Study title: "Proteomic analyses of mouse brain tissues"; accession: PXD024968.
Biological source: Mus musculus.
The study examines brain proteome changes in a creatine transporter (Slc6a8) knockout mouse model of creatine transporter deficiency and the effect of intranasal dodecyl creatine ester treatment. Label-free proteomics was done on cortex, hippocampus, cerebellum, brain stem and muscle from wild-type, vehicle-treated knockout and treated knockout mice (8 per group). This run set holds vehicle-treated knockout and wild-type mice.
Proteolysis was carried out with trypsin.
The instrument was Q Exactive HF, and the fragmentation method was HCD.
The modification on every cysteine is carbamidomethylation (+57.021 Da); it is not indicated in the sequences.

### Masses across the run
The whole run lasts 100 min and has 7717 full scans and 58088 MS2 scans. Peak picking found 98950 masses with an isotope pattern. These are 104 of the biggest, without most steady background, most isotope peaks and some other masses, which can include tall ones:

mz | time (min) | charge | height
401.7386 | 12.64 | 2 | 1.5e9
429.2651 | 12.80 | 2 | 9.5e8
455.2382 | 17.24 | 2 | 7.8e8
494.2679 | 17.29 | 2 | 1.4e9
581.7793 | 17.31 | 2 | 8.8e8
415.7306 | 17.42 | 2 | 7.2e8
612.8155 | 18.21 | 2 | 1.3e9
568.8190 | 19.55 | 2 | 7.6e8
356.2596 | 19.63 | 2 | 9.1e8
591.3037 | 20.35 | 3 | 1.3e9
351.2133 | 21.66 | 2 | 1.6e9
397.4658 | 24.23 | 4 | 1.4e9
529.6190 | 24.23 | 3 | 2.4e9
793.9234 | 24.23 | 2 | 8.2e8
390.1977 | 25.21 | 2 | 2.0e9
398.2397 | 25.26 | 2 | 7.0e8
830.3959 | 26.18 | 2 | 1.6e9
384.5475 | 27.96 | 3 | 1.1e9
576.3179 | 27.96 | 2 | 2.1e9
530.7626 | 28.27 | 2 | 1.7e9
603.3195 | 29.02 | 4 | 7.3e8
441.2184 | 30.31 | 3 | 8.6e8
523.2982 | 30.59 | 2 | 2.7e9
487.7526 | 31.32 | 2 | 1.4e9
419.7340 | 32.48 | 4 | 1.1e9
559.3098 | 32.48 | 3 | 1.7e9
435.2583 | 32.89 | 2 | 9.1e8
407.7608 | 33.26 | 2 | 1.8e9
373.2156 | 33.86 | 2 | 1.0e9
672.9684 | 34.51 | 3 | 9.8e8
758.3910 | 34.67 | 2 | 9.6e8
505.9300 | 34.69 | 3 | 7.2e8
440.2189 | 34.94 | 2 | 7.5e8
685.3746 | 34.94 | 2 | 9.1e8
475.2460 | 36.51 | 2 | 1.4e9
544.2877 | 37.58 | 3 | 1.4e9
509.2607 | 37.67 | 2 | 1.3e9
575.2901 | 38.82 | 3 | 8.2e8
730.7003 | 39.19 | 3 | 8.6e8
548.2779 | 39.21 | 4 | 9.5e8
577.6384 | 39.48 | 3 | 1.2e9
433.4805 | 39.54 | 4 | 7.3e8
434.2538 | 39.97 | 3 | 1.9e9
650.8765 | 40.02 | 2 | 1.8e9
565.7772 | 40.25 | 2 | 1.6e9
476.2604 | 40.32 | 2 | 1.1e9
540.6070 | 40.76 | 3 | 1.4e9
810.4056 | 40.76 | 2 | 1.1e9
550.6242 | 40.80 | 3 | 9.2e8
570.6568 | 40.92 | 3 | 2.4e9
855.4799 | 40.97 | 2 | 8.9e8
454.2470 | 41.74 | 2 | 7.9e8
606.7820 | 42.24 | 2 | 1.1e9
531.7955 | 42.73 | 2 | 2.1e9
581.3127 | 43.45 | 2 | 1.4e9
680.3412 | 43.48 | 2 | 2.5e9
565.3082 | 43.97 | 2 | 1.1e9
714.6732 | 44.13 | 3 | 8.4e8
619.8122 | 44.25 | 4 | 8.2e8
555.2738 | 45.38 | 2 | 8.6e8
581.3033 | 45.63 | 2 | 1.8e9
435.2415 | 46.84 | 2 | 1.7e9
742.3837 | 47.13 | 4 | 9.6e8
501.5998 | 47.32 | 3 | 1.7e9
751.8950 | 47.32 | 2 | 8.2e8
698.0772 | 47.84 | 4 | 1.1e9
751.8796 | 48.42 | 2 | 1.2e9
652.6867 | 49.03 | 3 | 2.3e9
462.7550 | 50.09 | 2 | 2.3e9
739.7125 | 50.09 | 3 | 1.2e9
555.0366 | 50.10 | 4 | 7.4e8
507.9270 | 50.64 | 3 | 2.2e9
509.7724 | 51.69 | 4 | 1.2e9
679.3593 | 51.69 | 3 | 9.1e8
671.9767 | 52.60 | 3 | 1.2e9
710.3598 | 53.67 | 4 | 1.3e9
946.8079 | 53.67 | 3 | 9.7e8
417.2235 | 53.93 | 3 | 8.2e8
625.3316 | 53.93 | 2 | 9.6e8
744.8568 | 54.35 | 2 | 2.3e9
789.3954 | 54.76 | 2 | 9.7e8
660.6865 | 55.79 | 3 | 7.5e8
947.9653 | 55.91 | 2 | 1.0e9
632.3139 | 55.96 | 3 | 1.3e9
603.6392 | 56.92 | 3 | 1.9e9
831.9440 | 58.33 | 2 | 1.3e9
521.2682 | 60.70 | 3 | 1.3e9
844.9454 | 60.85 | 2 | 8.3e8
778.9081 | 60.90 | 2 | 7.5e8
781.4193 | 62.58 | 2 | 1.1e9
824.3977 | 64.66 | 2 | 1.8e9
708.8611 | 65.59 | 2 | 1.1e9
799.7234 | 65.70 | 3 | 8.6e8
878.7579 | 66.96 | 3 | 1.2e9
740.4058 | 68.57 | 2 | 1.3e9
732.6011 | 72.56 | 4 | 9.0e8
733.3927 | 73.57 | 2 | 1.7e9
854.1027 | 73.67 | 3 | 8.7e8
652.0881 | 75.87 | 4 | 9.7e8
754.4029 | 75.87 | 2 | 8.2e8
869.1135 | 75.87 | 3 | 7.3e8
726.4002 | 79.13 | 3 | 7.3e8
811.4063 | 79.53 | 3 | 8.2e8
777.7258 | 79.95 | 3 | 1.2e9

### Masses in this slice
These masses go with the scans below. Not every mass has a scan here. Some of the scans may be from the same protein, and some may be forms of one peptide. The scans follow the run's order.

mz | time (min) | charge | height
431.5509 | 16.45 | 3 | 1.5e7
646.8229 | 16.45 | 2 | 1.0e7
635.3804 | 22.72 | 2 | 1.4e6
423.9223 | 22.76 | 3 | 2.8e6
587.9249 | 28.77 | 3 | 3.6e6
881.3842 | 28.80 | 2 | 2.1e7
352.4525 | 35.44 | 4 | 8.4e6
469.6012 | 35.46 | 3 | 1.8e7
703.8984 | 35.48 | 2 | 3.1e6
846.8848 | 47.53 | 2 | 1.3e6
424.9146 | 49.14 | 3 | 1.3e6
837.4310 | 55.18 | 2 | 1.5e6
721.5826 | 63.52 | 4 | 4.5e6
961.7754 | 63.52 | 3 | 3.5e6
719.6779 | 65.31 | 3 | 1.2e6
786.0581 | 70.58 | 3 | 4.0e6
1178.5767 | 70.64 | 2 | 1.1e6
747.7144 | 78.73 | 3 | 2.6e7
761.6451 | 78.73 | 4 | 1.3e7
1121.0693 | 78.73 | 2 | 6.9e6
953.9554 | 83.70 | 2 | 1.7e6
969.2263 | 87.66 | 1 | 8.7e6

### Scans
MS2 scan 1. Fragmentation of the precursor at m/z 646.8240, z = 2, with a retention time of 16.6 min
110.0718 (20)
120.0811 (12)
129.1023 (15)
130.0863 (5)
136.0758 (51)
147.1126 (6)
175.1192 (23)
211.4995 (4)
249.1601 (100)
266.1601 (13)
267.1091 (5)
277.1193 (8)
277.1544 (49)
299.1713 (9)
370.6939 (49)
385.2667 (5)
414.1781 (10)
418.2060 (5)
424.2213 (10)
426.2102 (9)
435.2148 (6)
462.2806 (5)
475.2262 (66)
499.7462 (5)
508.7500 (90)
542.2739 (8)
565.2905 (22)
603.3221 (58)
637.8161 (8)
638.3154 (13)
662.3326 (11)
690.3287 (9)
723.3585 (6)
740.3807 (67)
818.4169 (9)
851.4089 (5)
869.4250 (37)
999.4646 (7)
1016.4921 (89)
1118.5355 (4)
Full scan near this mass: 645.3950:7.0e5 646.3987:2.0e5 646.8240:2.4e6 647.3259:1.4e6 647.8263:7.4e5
Candidate peptides:
1) YIFEHKGNER, high
Fragment assignments: 175.1192 [y1]; 418.2060 [y3]; 475.2262 [y4]; 603.3221 [y5]; 740.3807 [y6]; 370.6939 [y6 2+]; 869.4250 [y7]; 435.2148 [y7 2+]; 1016.4921 [y8]; 508.7500 [y8 2+]; 565.2905 [y9 2+]; 277.1544 [b2]; 424.2213 [b3]; 690.3287 [b5]; 818.4169 [b6]; 1118.5355 [b9]; 723.3585 [y6-NH3]; 851.4089 [y7-H2O]; 426.2102 [y7-H2O 2+]; 999.4646 [y8-NH3]; 499.7462 [y8-H2O 2+]; 249.1601 [a2]; 662.3326 [a5]; 637.8161 [p-H2O 2+]; 638.3154 [p-NH3 2+]; 266.1601 [HK internal]; 267.1091 [EH internal]; 277.1193 [FE internal]; 414.1781 [FEH internal]; 542.2739 [FEHK internal]; 110.0718 [imm(H)]; 120.0811 [imm(F)]; 136.0758 [imm(Y)]

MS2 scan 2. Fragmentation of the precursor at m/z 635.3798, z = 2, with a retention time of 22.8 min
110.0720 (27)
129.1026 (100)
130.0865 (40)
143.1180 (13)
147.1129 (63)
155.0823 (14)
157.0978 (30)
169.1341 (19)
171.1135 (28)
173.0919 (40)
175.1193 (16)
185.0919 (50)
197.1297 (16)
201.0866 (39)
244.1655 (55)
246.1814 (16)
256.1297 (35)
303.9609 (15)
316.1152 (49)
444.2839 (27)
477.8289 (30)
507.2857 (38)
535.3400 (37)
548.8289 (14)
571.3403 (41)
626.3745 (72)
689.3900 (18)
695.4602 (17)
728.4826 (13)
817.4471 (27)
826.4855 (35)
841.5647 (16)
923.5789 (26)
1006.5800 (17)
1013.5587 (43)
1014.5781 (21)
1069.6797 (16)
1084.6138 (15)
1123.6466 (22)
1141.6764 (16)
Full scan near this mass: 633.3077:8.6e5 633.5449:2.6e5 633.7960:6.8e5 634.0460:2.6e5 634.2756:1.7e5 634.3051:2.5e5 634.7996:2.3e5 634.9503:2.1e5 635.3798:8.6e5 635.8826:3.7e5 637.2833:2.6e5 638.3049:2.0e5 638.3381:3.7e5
Candidate peptides:
1) AEDLLRKPTVK, high
Fragment assignments: 147.1129 [y1]; 246.1814 [y2]; 444.2839 [y4]; 728.4826 [y6]; 841.5647 [y7]; 477.8289 [y8 2+]; 1069.6797 [y9]; 535.3400 [y9 2+]; 201.0866 [b2]; 316.1152 [b3]; 826.4855 [b7]; 1123.6466 [b10]; 129.1026 [y1-H2O]; 130.0865 [y1-NH3]; 1006.5800 [b9-H2O]; 173.0919 [a2]; 626.3745 [p-H2O 2+]

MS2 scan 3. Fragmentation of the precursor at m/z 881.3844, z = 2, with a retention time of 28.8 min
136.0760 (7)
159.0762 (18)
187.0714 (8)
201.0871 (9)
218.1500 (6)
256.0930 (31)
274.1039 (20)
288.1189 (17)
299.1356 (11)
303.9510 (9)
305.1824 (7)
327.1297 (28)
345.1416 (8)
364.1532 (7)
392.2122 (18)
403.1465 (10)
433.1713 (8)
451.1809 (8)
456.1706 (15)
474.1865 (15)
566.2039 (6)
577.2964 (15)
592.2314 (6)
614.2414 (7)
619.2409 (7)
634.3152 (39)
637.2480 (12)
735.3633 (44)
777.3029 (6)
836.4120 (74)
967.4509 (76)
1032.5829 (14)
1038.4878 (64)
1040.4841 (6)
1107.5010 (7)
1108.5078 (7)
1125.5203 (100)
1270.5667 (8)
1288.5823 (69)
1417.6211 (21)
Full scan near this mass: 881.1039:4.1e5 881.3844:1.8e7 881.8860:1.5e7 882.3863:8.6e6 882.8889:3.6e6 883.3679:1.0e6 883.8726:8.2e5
Candidate peptides:
1) ADSAEYSAMTTGGQSSAK, high
Fragment assignments: 218.1500 [y2]; 305.1824 [y3]; 392.2122 [y4]; 577.2964 [y6]; 634.3152 [y7]; 735.3633 [y8]; 836.4120 [y9]; 967.4509 [y10]; 1038.4878 [y11]; 1125.5203 [y12]; 1288.5823 [y13]; 1417.6211 [y14]; 187.0714 [b2]; 274.1039 [b3]; 345.1416 [b4]; 474.1865 [b5]; 637.2480 [b6]; 1107.5010 [y12-H2O]; 1270.5667 [y13-H2O]; 256.0930 [b3-H2O]; 327.1297 [b4-H2O]; 456.1706 [b5-H2O]; 619.2409 [b6-H2O]; 777.3029 [b8-H2O]; 159.0762 [a2]; 201.0871 [AE internal]; 288.1189 [SAE internal]; 364.1532 [AEY internal]; 403.1465 [DSAE internal]; 451.1809 [SAEY internal]; 136.0760 [imm(Y)]; 1108.5078 [y12-H2O isotope]

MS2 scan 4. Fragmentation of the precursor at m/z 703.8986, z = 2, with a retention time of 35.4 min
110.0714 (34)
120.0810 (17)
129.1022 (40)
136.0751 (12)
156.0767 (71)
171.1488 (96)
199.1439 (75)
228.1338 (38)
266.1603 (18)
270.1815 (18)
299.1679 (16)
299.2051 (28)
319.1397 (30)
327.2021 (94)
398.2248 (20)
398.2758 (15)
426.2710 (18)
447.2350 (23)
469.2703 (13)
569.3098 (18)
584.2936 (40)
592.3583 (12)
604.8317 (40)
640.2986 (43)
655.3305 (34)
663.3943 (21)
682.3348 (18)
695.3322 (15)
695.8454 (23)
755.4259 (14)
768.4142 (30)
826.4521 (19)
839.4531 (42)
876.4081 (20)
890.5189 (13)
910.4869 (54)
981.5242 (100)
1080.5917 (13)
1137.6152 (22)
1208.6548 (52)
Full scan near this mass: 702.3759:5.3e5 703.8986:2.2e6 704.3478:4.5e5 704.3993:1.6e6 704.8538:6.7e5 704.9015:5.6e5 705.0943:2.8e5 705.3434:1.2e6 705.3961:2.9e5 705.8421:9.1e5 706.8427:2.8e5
Candidate peptides:
1) VVAGVAAALAHKYH, high
Fragment assignments: 156.0767 [y1]; 319.1397 [y2]; 447.2350 [y3]; 584.2936 [y4]; 655.3305 [y5]; 768.4142 [y6]; 839.4531 [y7]; 910.4869 [y8]; 981.5242 [y9]; 1080.5917 [y10]; 1137.6152 [y11]; 569.3098 [y11 2+]; 1208.6548 [y12]; 604.8317 [y12 2+]; 199.1439 [b2]; 270.1815 [b3]; 327.2021 [b4]; 426.2710 [b5]; 171.1488 [a2]; 299.2051 [a4]; 398.2758 [a5]; 228.1338 [VAG internal]; 266.1603 [HK internal]; 110.0714 [imm(H)]; 136.0751 [imm(Y)]

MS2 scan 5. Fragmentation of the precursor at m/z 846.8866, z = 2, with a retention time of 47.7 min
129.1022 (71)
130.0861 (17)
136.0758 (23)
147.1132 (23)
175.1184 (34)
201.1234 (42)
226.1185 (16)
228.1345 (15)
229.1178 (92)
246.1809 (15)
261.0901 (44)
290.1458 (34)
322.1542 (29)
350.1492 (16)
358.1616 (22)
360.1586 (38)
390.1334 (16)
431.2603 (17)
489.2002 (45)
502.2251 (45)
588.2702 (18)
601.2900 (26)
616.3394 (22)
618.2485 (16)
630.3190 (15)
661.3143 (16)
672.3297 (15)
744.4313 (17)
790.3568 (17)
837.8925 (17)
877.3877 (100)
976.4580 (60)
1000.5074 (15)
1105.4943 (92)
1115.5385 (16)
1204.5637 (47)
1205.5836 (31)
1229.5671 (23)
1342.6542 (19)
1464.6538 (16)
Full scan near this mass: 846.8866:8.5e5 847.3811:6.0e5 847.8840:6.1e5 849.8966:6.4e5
Candidate peptides:
1) VEMEVEVSEDDANVK, high
Fragment assignments: 147.1132 [y1]; 246.1809 [y2]; 431.2603 [y4]; 661.3143 [y6]; 790.3568 [y7]; 877.3877 [y8]; 976.4580 [y9]; 1105.4943 [y10]; 1204.5637 [y11]; 1464.6538 [y13]; 229.1178 [b2]; 360.1586 [b3]; 489.2002 [b4]; 588.2702 [b5]; 129.1022 [y1-H2O]; 130.0861 [y1-NH3]; 201.1234 [a2]; 261.0901 [EM internal]; 358.1616 [EVE internal]; 390.1334 [EME internal]

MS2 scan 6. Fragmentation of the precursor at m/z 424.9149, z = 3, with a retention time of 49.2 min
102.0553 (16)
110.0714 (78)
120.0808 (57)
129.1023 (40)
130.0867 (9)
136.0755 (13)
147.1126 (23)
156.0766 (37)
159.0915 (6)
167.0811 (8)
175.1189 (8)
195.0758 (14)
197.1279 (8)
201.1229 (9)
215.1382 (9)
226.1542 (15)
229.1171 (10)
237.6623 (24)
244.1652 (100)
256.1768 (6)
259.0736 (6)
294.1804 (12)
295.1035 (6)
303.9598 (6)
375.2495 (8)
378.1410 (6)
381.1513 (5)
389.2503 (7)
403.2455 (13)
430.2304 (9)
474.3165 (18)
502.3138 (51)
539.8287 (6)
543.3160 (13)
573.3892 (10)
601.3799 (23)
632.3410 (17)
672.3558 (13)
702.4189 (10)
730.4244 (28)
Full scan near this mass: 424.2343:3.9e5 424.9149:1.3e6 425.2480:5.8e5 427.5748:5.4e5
Candidate peptides:
1) VRFVVELADPK, high
Fragment assignments: 147.1126 [y1]; 244.1652 [y2]; 430.2304 [y4]; 543.3160 [y5]; 672.3558 [y6]; 256.1768 [b2]; 403.2455 [b3]; 502.3138 [b4]; 601.3799 [b5]; 730.4244 [b6]; 129.1023 [y1-H2O]; 130.0867 [y1-NH3]; 226.1542 [y2-H2O]; 120.0808 [b2-NH3 2+]; 375.2495 [a3]; 474.3165 [a4]; 573.3892 [a5]; 201.1229 [VE-CO internal]; 229.1171 [VE internal]; 102.0553 [imm(E)]

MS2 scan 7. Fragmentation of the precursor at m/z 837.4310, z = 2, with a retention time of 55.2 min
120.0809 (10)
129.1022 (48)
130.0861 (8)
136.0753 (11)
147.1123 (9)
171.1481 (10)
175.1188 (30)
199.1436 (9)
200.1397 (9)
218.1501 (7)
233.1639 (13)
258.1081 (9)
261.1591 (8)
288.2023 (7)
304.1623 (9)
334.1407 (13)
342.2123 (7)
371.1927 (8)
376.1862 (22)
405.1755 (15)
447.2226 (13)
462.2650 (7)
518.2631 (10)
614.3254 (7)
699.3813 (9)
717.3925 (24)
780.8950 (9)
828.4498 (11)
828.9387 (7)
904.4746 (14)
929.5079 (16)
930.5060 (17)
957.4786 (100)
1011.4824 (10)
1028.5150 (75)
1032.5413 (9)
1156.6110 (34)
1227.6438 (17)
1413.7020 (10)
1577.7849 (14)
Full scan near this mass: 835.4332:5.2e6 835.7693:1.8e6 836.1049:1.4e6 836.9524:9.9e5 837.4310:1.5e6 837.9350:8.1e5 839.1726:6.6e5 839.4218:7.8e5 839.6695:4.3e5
Candidate peptides:
1) IFDAAKAPIQWEER, fairly high
Fragment assignments: 175.1188 [y1]; 304.1623 [y2]; 957.4786 [y7]; 1028.5150 [y8]; 1156.6110 [y9]; 1227.6438 [y10]; 614.3254 [y10 2+]; 1413.7020 [y12]; 780.8950 [y13 2+]; 261.1591 [b2]; 376.1862 [b3]; 447.2226 [b4]; 518.2631 [b5]; 717.3925 [b7]; 1011.4824 [y8-NH3]; 699.3813 [b7-H2O]; 233.1639 [a2]; 200.1397 [AK internal]; 258.1081 [DAA internal]; 334.1407 [FDA internal]; 342.2123 [AAKA internal]; 405.1755 [FDAA internal]; 120.0809 [imm(F)]

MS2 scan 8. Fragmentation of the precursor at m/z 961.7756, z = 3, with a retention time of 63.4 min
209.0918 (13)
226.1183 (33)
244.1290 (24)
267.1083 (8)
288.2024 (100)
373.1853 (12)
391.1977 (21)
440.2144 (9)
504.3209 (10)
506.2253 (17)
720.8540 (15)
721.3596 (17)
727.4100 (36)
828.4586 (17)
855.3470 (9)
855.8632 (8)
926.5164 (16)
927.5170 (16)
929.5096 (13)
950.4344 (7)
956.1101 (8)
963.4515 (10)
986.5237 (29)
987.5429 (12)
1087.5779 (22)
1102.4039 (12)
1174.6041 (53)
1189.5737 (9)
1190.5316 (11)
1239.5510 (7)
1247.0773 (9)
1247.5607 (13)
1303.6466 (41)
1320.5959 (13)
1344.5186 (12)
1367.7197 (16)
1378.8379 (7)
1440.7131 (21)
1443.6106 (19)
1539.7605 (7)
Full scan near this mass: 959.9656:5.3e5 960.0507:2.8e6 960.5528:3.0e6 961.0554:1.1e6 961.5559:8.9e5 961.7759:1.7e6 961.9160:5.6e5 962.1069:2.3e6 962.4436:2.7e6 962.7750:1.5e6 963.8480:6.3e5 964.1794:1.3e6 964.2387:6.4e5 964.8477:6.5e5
Candidate peptides:
1) DKFDSCSFDLEVHESTGTTPNIDIR, high
Fragment assignments: 288.2024 [y2]; 727.4100 [y6]; 828.4586 [y7]; 929.5096 [y8]; 986.5237 [y9]; 1087.5779 [y10]; 1174.6041 [y11]; 1303.6466 [y12]; 1440.7131 [y13]; 720.8540 [y13 2+]; 1539.7605 [y14]; 1247.0773 [y22 2+]; 1320.5959 [y23 2+]; 244.1290 [b2]; 391.1977 [b3]; 506.2253 [b4]; 1102.4039 [b9]; 1443.6106 [b12]; 855.3470 [b14 2+]; 226.1183 [b2-H2O]; 373.1853 [b3-H2O]; 956.1101 [p-NH3 3+]; 267.1083 [HE internal]; 440.2144 [PNID internal]; 721.3596 [y13 2+ isotope]

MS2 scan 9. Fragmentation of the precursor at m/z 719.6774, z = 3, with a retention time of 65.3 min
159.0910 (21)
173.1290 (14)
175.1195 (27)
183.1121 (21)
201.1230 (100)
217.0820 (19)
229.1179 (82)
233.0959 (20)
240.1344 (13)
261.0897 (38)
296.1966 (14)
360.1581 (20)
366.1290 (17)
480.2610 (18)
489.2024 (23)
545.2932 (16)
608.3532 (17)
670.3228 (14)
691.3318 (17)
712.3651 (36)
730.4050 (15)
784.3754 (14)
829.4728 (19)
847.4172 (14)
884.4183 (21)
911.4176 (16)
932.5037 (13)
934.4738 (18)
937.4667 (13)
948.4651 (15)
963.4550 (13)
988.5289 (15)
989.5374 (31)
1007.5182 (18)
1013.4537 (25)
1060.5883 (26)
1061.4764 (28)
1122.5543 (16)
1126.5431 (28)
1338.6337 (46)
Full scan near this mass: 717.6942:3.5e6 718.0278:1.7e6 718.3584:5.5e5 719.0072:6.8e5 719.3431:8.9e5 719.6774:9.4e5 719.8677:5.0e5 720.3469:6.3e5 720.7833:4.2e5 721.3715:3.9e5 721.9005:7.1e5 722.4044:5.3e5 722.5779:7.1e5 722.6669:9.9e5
Candidate peptides:
1) VEMEVEVSEDDANVKWFK isolated at M+3, fairly high
Fragment assignments: 480.2610 [y3]; 608.3532 [y4]; 1007.5182 [y8]; 1122.5543 [y9]; 1338.6337 [y11]; 963.4550 [y16 2+]; 229.1179 [b2]; 360.1581 [b3]; 489.2024 [b4]; 201.1230 [a2]; 217.0820 [SE internal]; 233.0959 [EM-CO internal]; 261.0897 [EM internal]; 159.0910 [imm(W)]

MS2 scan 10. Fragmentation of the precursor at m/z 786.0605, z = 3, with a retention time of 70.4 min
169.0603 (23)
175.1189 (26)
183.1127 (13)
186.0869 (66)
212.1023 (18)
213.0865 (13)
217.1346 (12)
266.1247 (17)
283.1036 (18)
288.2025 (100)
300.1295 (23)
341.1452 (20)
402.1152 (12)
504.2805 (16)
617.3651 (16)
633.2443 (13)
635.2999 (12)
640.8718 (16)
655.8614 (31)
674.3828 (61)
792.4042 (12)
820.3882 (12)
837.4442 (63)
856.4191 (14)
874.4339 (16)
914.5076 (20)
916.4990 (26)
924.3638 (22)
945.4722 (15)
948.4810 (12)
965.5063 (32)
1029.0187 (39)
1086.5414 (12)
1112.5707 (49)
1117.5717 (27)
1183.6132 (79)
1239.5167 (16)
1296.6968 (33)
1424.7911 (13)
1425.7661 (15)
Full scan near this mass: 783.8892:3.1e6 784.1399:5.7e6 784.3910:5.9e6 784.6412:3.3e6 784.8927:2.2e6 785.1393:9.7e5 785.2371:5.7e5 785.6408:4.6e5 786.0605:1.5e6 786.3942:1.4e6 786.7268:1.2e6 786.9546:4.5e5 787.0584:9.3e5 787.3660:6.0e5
Candidate peptides:
1) NANPNEYEKIAFQYGITDLR, high
Fragment assignments: 175.1189 [y1]; 288.2025 [y2]; 504.2805 [y4]; 617.3651 [y5]; 674.3828 [y6]; 837.4442 [y7]; 965.5063 [y8]; 1112.5707 [y9]; 1183.6132 [y10]; 1296.6968 [y11]; 1424.7911 [y12]; 1029.0187 [y17 2+]; 186.0869 [b2]; 300.1295 [b3]; 948.4810 [y8-NH3]; 169.0603 [b2-NH3]; 283.1036 [b3-NH3]; 212.1023 [NP internal]; 341.1452 [PNE internal]

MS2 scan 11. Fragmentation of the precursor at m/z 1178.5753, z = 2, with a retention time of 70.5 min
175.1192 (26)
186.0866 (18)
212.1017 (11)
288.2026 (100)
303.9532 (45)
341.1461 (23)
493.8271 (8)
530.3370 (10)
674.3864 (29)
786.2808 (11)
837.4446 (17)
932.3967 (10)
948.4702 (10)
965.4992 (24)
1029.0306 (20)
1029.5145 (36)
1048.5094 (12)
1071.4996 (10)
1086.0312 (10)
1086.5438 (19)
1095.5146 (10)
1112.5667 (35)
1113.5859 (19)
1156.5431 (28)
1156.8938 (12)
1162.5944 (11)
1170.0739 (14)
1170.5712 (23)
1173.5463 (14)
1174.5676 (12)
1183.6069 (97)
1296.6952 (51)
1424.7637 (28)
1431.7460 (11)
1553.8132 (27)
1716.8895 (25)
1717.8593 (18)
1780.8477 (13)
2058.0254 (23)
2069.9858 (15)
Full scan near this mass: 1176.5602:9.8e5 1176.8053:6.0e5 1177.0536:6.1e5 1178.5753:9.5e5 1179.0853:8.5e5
Same neutral mass as scan 10, at another charge and at about the same time. The peaks in common include that scan's y6, y7, y8, y9, y10, y11, y12 and y17 2+.
Candidate peptides:
1) NANPNEYEKIAFQYGITDLR, fairly high
Fragment assignments: 175.1192 [y1]; 288.2026 [y2]; 674.3864 [y6]; 837.4446 [y7]; 965.4992 [y8]; 1112.5667 [y9]; 1183.6069 [y10]; 1296.6952 [y11]; 1424.7637 [y12]; 1553.8132 [y13]; 1716.8895 [y14]; 1029.0306 [y17 2+]; 1086.0312 [y18 2+]; 186.0866 [b2]; 1173.5463 [b10]; 948.4702 [y8-NH3]; 1170.0739 [p-NH3 2+]; 212.1017 [NP internal]; 341.1461 [PNE internal]; 1170.5712 [p-NH3 2+ isotope]

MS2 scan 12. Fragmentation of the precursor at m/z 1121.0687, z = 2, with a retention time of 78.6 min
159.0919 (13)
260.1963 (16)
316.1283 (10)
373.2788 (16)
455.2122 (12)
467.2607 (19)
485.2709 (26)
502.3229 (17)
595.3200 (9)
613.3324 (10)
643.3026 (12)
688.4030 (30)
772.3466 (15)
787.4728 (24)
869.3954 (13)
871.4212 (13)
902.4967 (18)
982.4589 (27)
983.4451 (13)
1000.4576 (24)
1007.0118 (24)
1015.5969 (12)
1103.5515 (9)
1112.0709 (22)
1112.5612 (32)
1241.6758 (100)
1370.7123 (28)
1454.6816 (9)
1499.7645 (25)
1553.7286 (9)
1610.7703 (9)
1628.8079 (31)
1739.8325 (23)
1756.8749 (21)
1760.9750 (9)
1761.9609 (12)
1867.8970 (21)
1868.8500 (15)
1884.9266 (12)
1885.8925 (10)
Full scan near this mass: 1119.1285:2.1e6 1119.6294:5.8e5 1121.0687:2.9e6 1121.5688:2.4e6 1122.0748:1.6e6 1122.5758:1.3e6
Candidate peptides:
1) EVKQQEEEPEIDVWELLK, high
Fragment assignments: 260.1963 [y2]; 373.2788 [y3]; 502.3229 [y4]; 688.4030 [y5]; 787.4728 [y6]; 902.4967 [y7]; 1015.5969 [y8]; 1241.6758 [y10]; 1370.7123 [y11]; 1499.7645 [y12]; 1628.8079 [y13]; 1756.8749 [y14]; 1884.9266 [y15]; 1007.0118 [y16 2+]; 485.2709 [b4]; 613.3324 [b5]; 871.4212 [b7]; 1000.4576 [b8]; 1454.6816 [b12]; 1553.7286 [b13]; 1739.8325 [b14]; 1868.8500 [b15]; 1867.8970 [y15-NH3]; 467.2607 [b4-H2O]; 595.3200 [b5-H2O]; 982.4589 [b8-H2O]; 983.4451 [b8-NH3]; 1112.0709 [p-H2O 2+]; 1112.5612 [p-NH3 2+]; 316.1283 [WE internal]; 455.2122 [PEID internal]; 159.0919 [imm(W)]

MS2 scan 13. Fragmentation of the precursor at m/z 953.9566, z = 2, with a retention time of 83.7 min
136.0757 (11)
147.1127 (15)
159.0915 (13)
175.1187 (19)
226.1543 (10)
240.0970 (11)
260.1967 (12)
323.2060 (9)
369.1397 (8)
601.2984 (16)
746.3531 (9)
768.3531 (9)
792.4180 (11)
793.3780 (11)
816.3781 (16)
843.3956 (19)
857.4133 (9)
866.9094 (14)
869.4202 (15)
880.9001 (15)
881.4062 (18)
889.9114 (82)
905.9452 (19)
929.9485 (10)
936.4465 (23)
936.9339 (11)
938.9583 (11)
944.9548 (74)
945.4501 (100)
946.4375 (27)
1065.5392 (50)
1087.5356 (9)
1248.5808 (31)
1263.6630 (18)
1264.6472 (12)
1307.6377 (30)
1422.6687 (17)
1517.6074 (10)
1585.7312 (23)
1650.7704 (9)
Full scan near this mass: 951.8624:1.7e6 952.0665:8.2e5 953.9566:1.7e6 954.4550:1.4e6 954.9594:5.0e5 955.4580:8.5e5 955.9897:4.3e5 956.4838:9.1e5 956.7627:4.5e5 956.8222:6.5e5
Candidate peptides:
1) QQEEEPEIDVWELLK and a sodium ion in place of a proton (+21.982 Da), position not fixed by the fragments, low
Fragment assignments: 147.1127 [y1]; 260.1967 [y2]; 1263.6630 [y10]; 1650.7704 [y13]; 889.9114 [y14 2+]; 881.4062 [y14-NH3 2+]; 240.0970 [b2-NH3]; 369.1397 [b3-NH3]; 1517.6074 [b12-NH3]; 944.9548 [p-H2O 2+]; 945.4501 [p-NH3 2+]; 159.0915 [imm(W)]

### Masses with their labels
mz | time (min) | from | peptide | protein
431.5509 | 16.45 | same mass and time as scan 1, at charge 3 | YIFEHKGNER | Mybpc1
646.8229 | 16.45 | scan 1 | YIFEHKGNER | Mybpc1
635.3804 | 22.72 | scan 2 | AEDLLRKPTVK | Mybpc1
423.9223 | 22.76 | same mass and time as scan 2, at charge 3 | AEDLLRKPTVK | Mybpc1
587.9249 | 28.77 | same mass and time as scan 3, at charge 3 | ADSAEYSAMTTGGQSSAK | Mybpc1
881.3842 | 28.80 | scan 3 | ADSAEYSAMTTGGQSSAK | Mybpc1
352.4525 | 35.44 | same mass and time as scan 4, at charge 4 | VVAGVAAALAHKYH | Hbb-bs
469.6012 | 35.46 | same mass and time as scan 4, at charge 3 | VVAGVAAALAHKYH | Hbb-bs
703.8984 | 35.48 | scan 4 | VVAGVAAALAHKYH | Hbb-bs
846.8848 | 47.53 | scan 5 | VEMEVEVSEDDANVK | Mybpc1
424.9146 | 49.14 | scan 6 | VRFVVELADPK | Mybpc1
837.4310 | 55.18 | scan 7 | IFDAAKAPIQWEER | Idh3a
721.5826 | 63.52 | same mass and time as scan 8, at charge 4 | DKFDSCSFDLEVHESTGTTPNIDIR | Mybpc1
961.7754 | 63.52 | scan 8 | DKFDSCSFDLEVHESTGTTPNIDIR | Mybpc1
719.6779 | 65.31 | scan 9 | VEMEVEVSEDDANVKWFK isolated at M+3 | Mybpc1
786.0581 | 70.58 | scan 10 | NANPNEYEKIAFQYGITDLR | Mybpc1
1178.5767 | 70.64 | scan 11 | NANPNEYEKIAFQYGITDLR | Mybpc1
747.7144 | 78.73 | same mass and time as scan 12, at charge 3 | EVKQQEEEPEIDVWELLK | Mybpc1
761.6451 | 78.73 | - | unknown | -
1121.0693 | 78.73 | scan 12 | EVKQQEEEPEIDVWELLK | Mybpc1
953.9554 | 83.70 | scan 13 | QQEEEPEIDVWELLK, carrying a sodium ion in place of a proton (+21.982 Da) at an undetermined site (only a guess) | Mybpc1, if the peptide is right
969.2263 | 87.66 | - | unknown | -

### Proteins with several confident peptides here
- Scans 1, 2, 3, 5, 6, 8, 9, 10, 11 and 12: 9 peptides of Myosin-binding protein C, slow-type (Mybpc1, A0A571BEN1). These scans cover residues 70-80, 135-159, 185-222, 257-267, 285-294, 346-363 and 395-412 of its 1139 residues. Scan 13 may belong here too.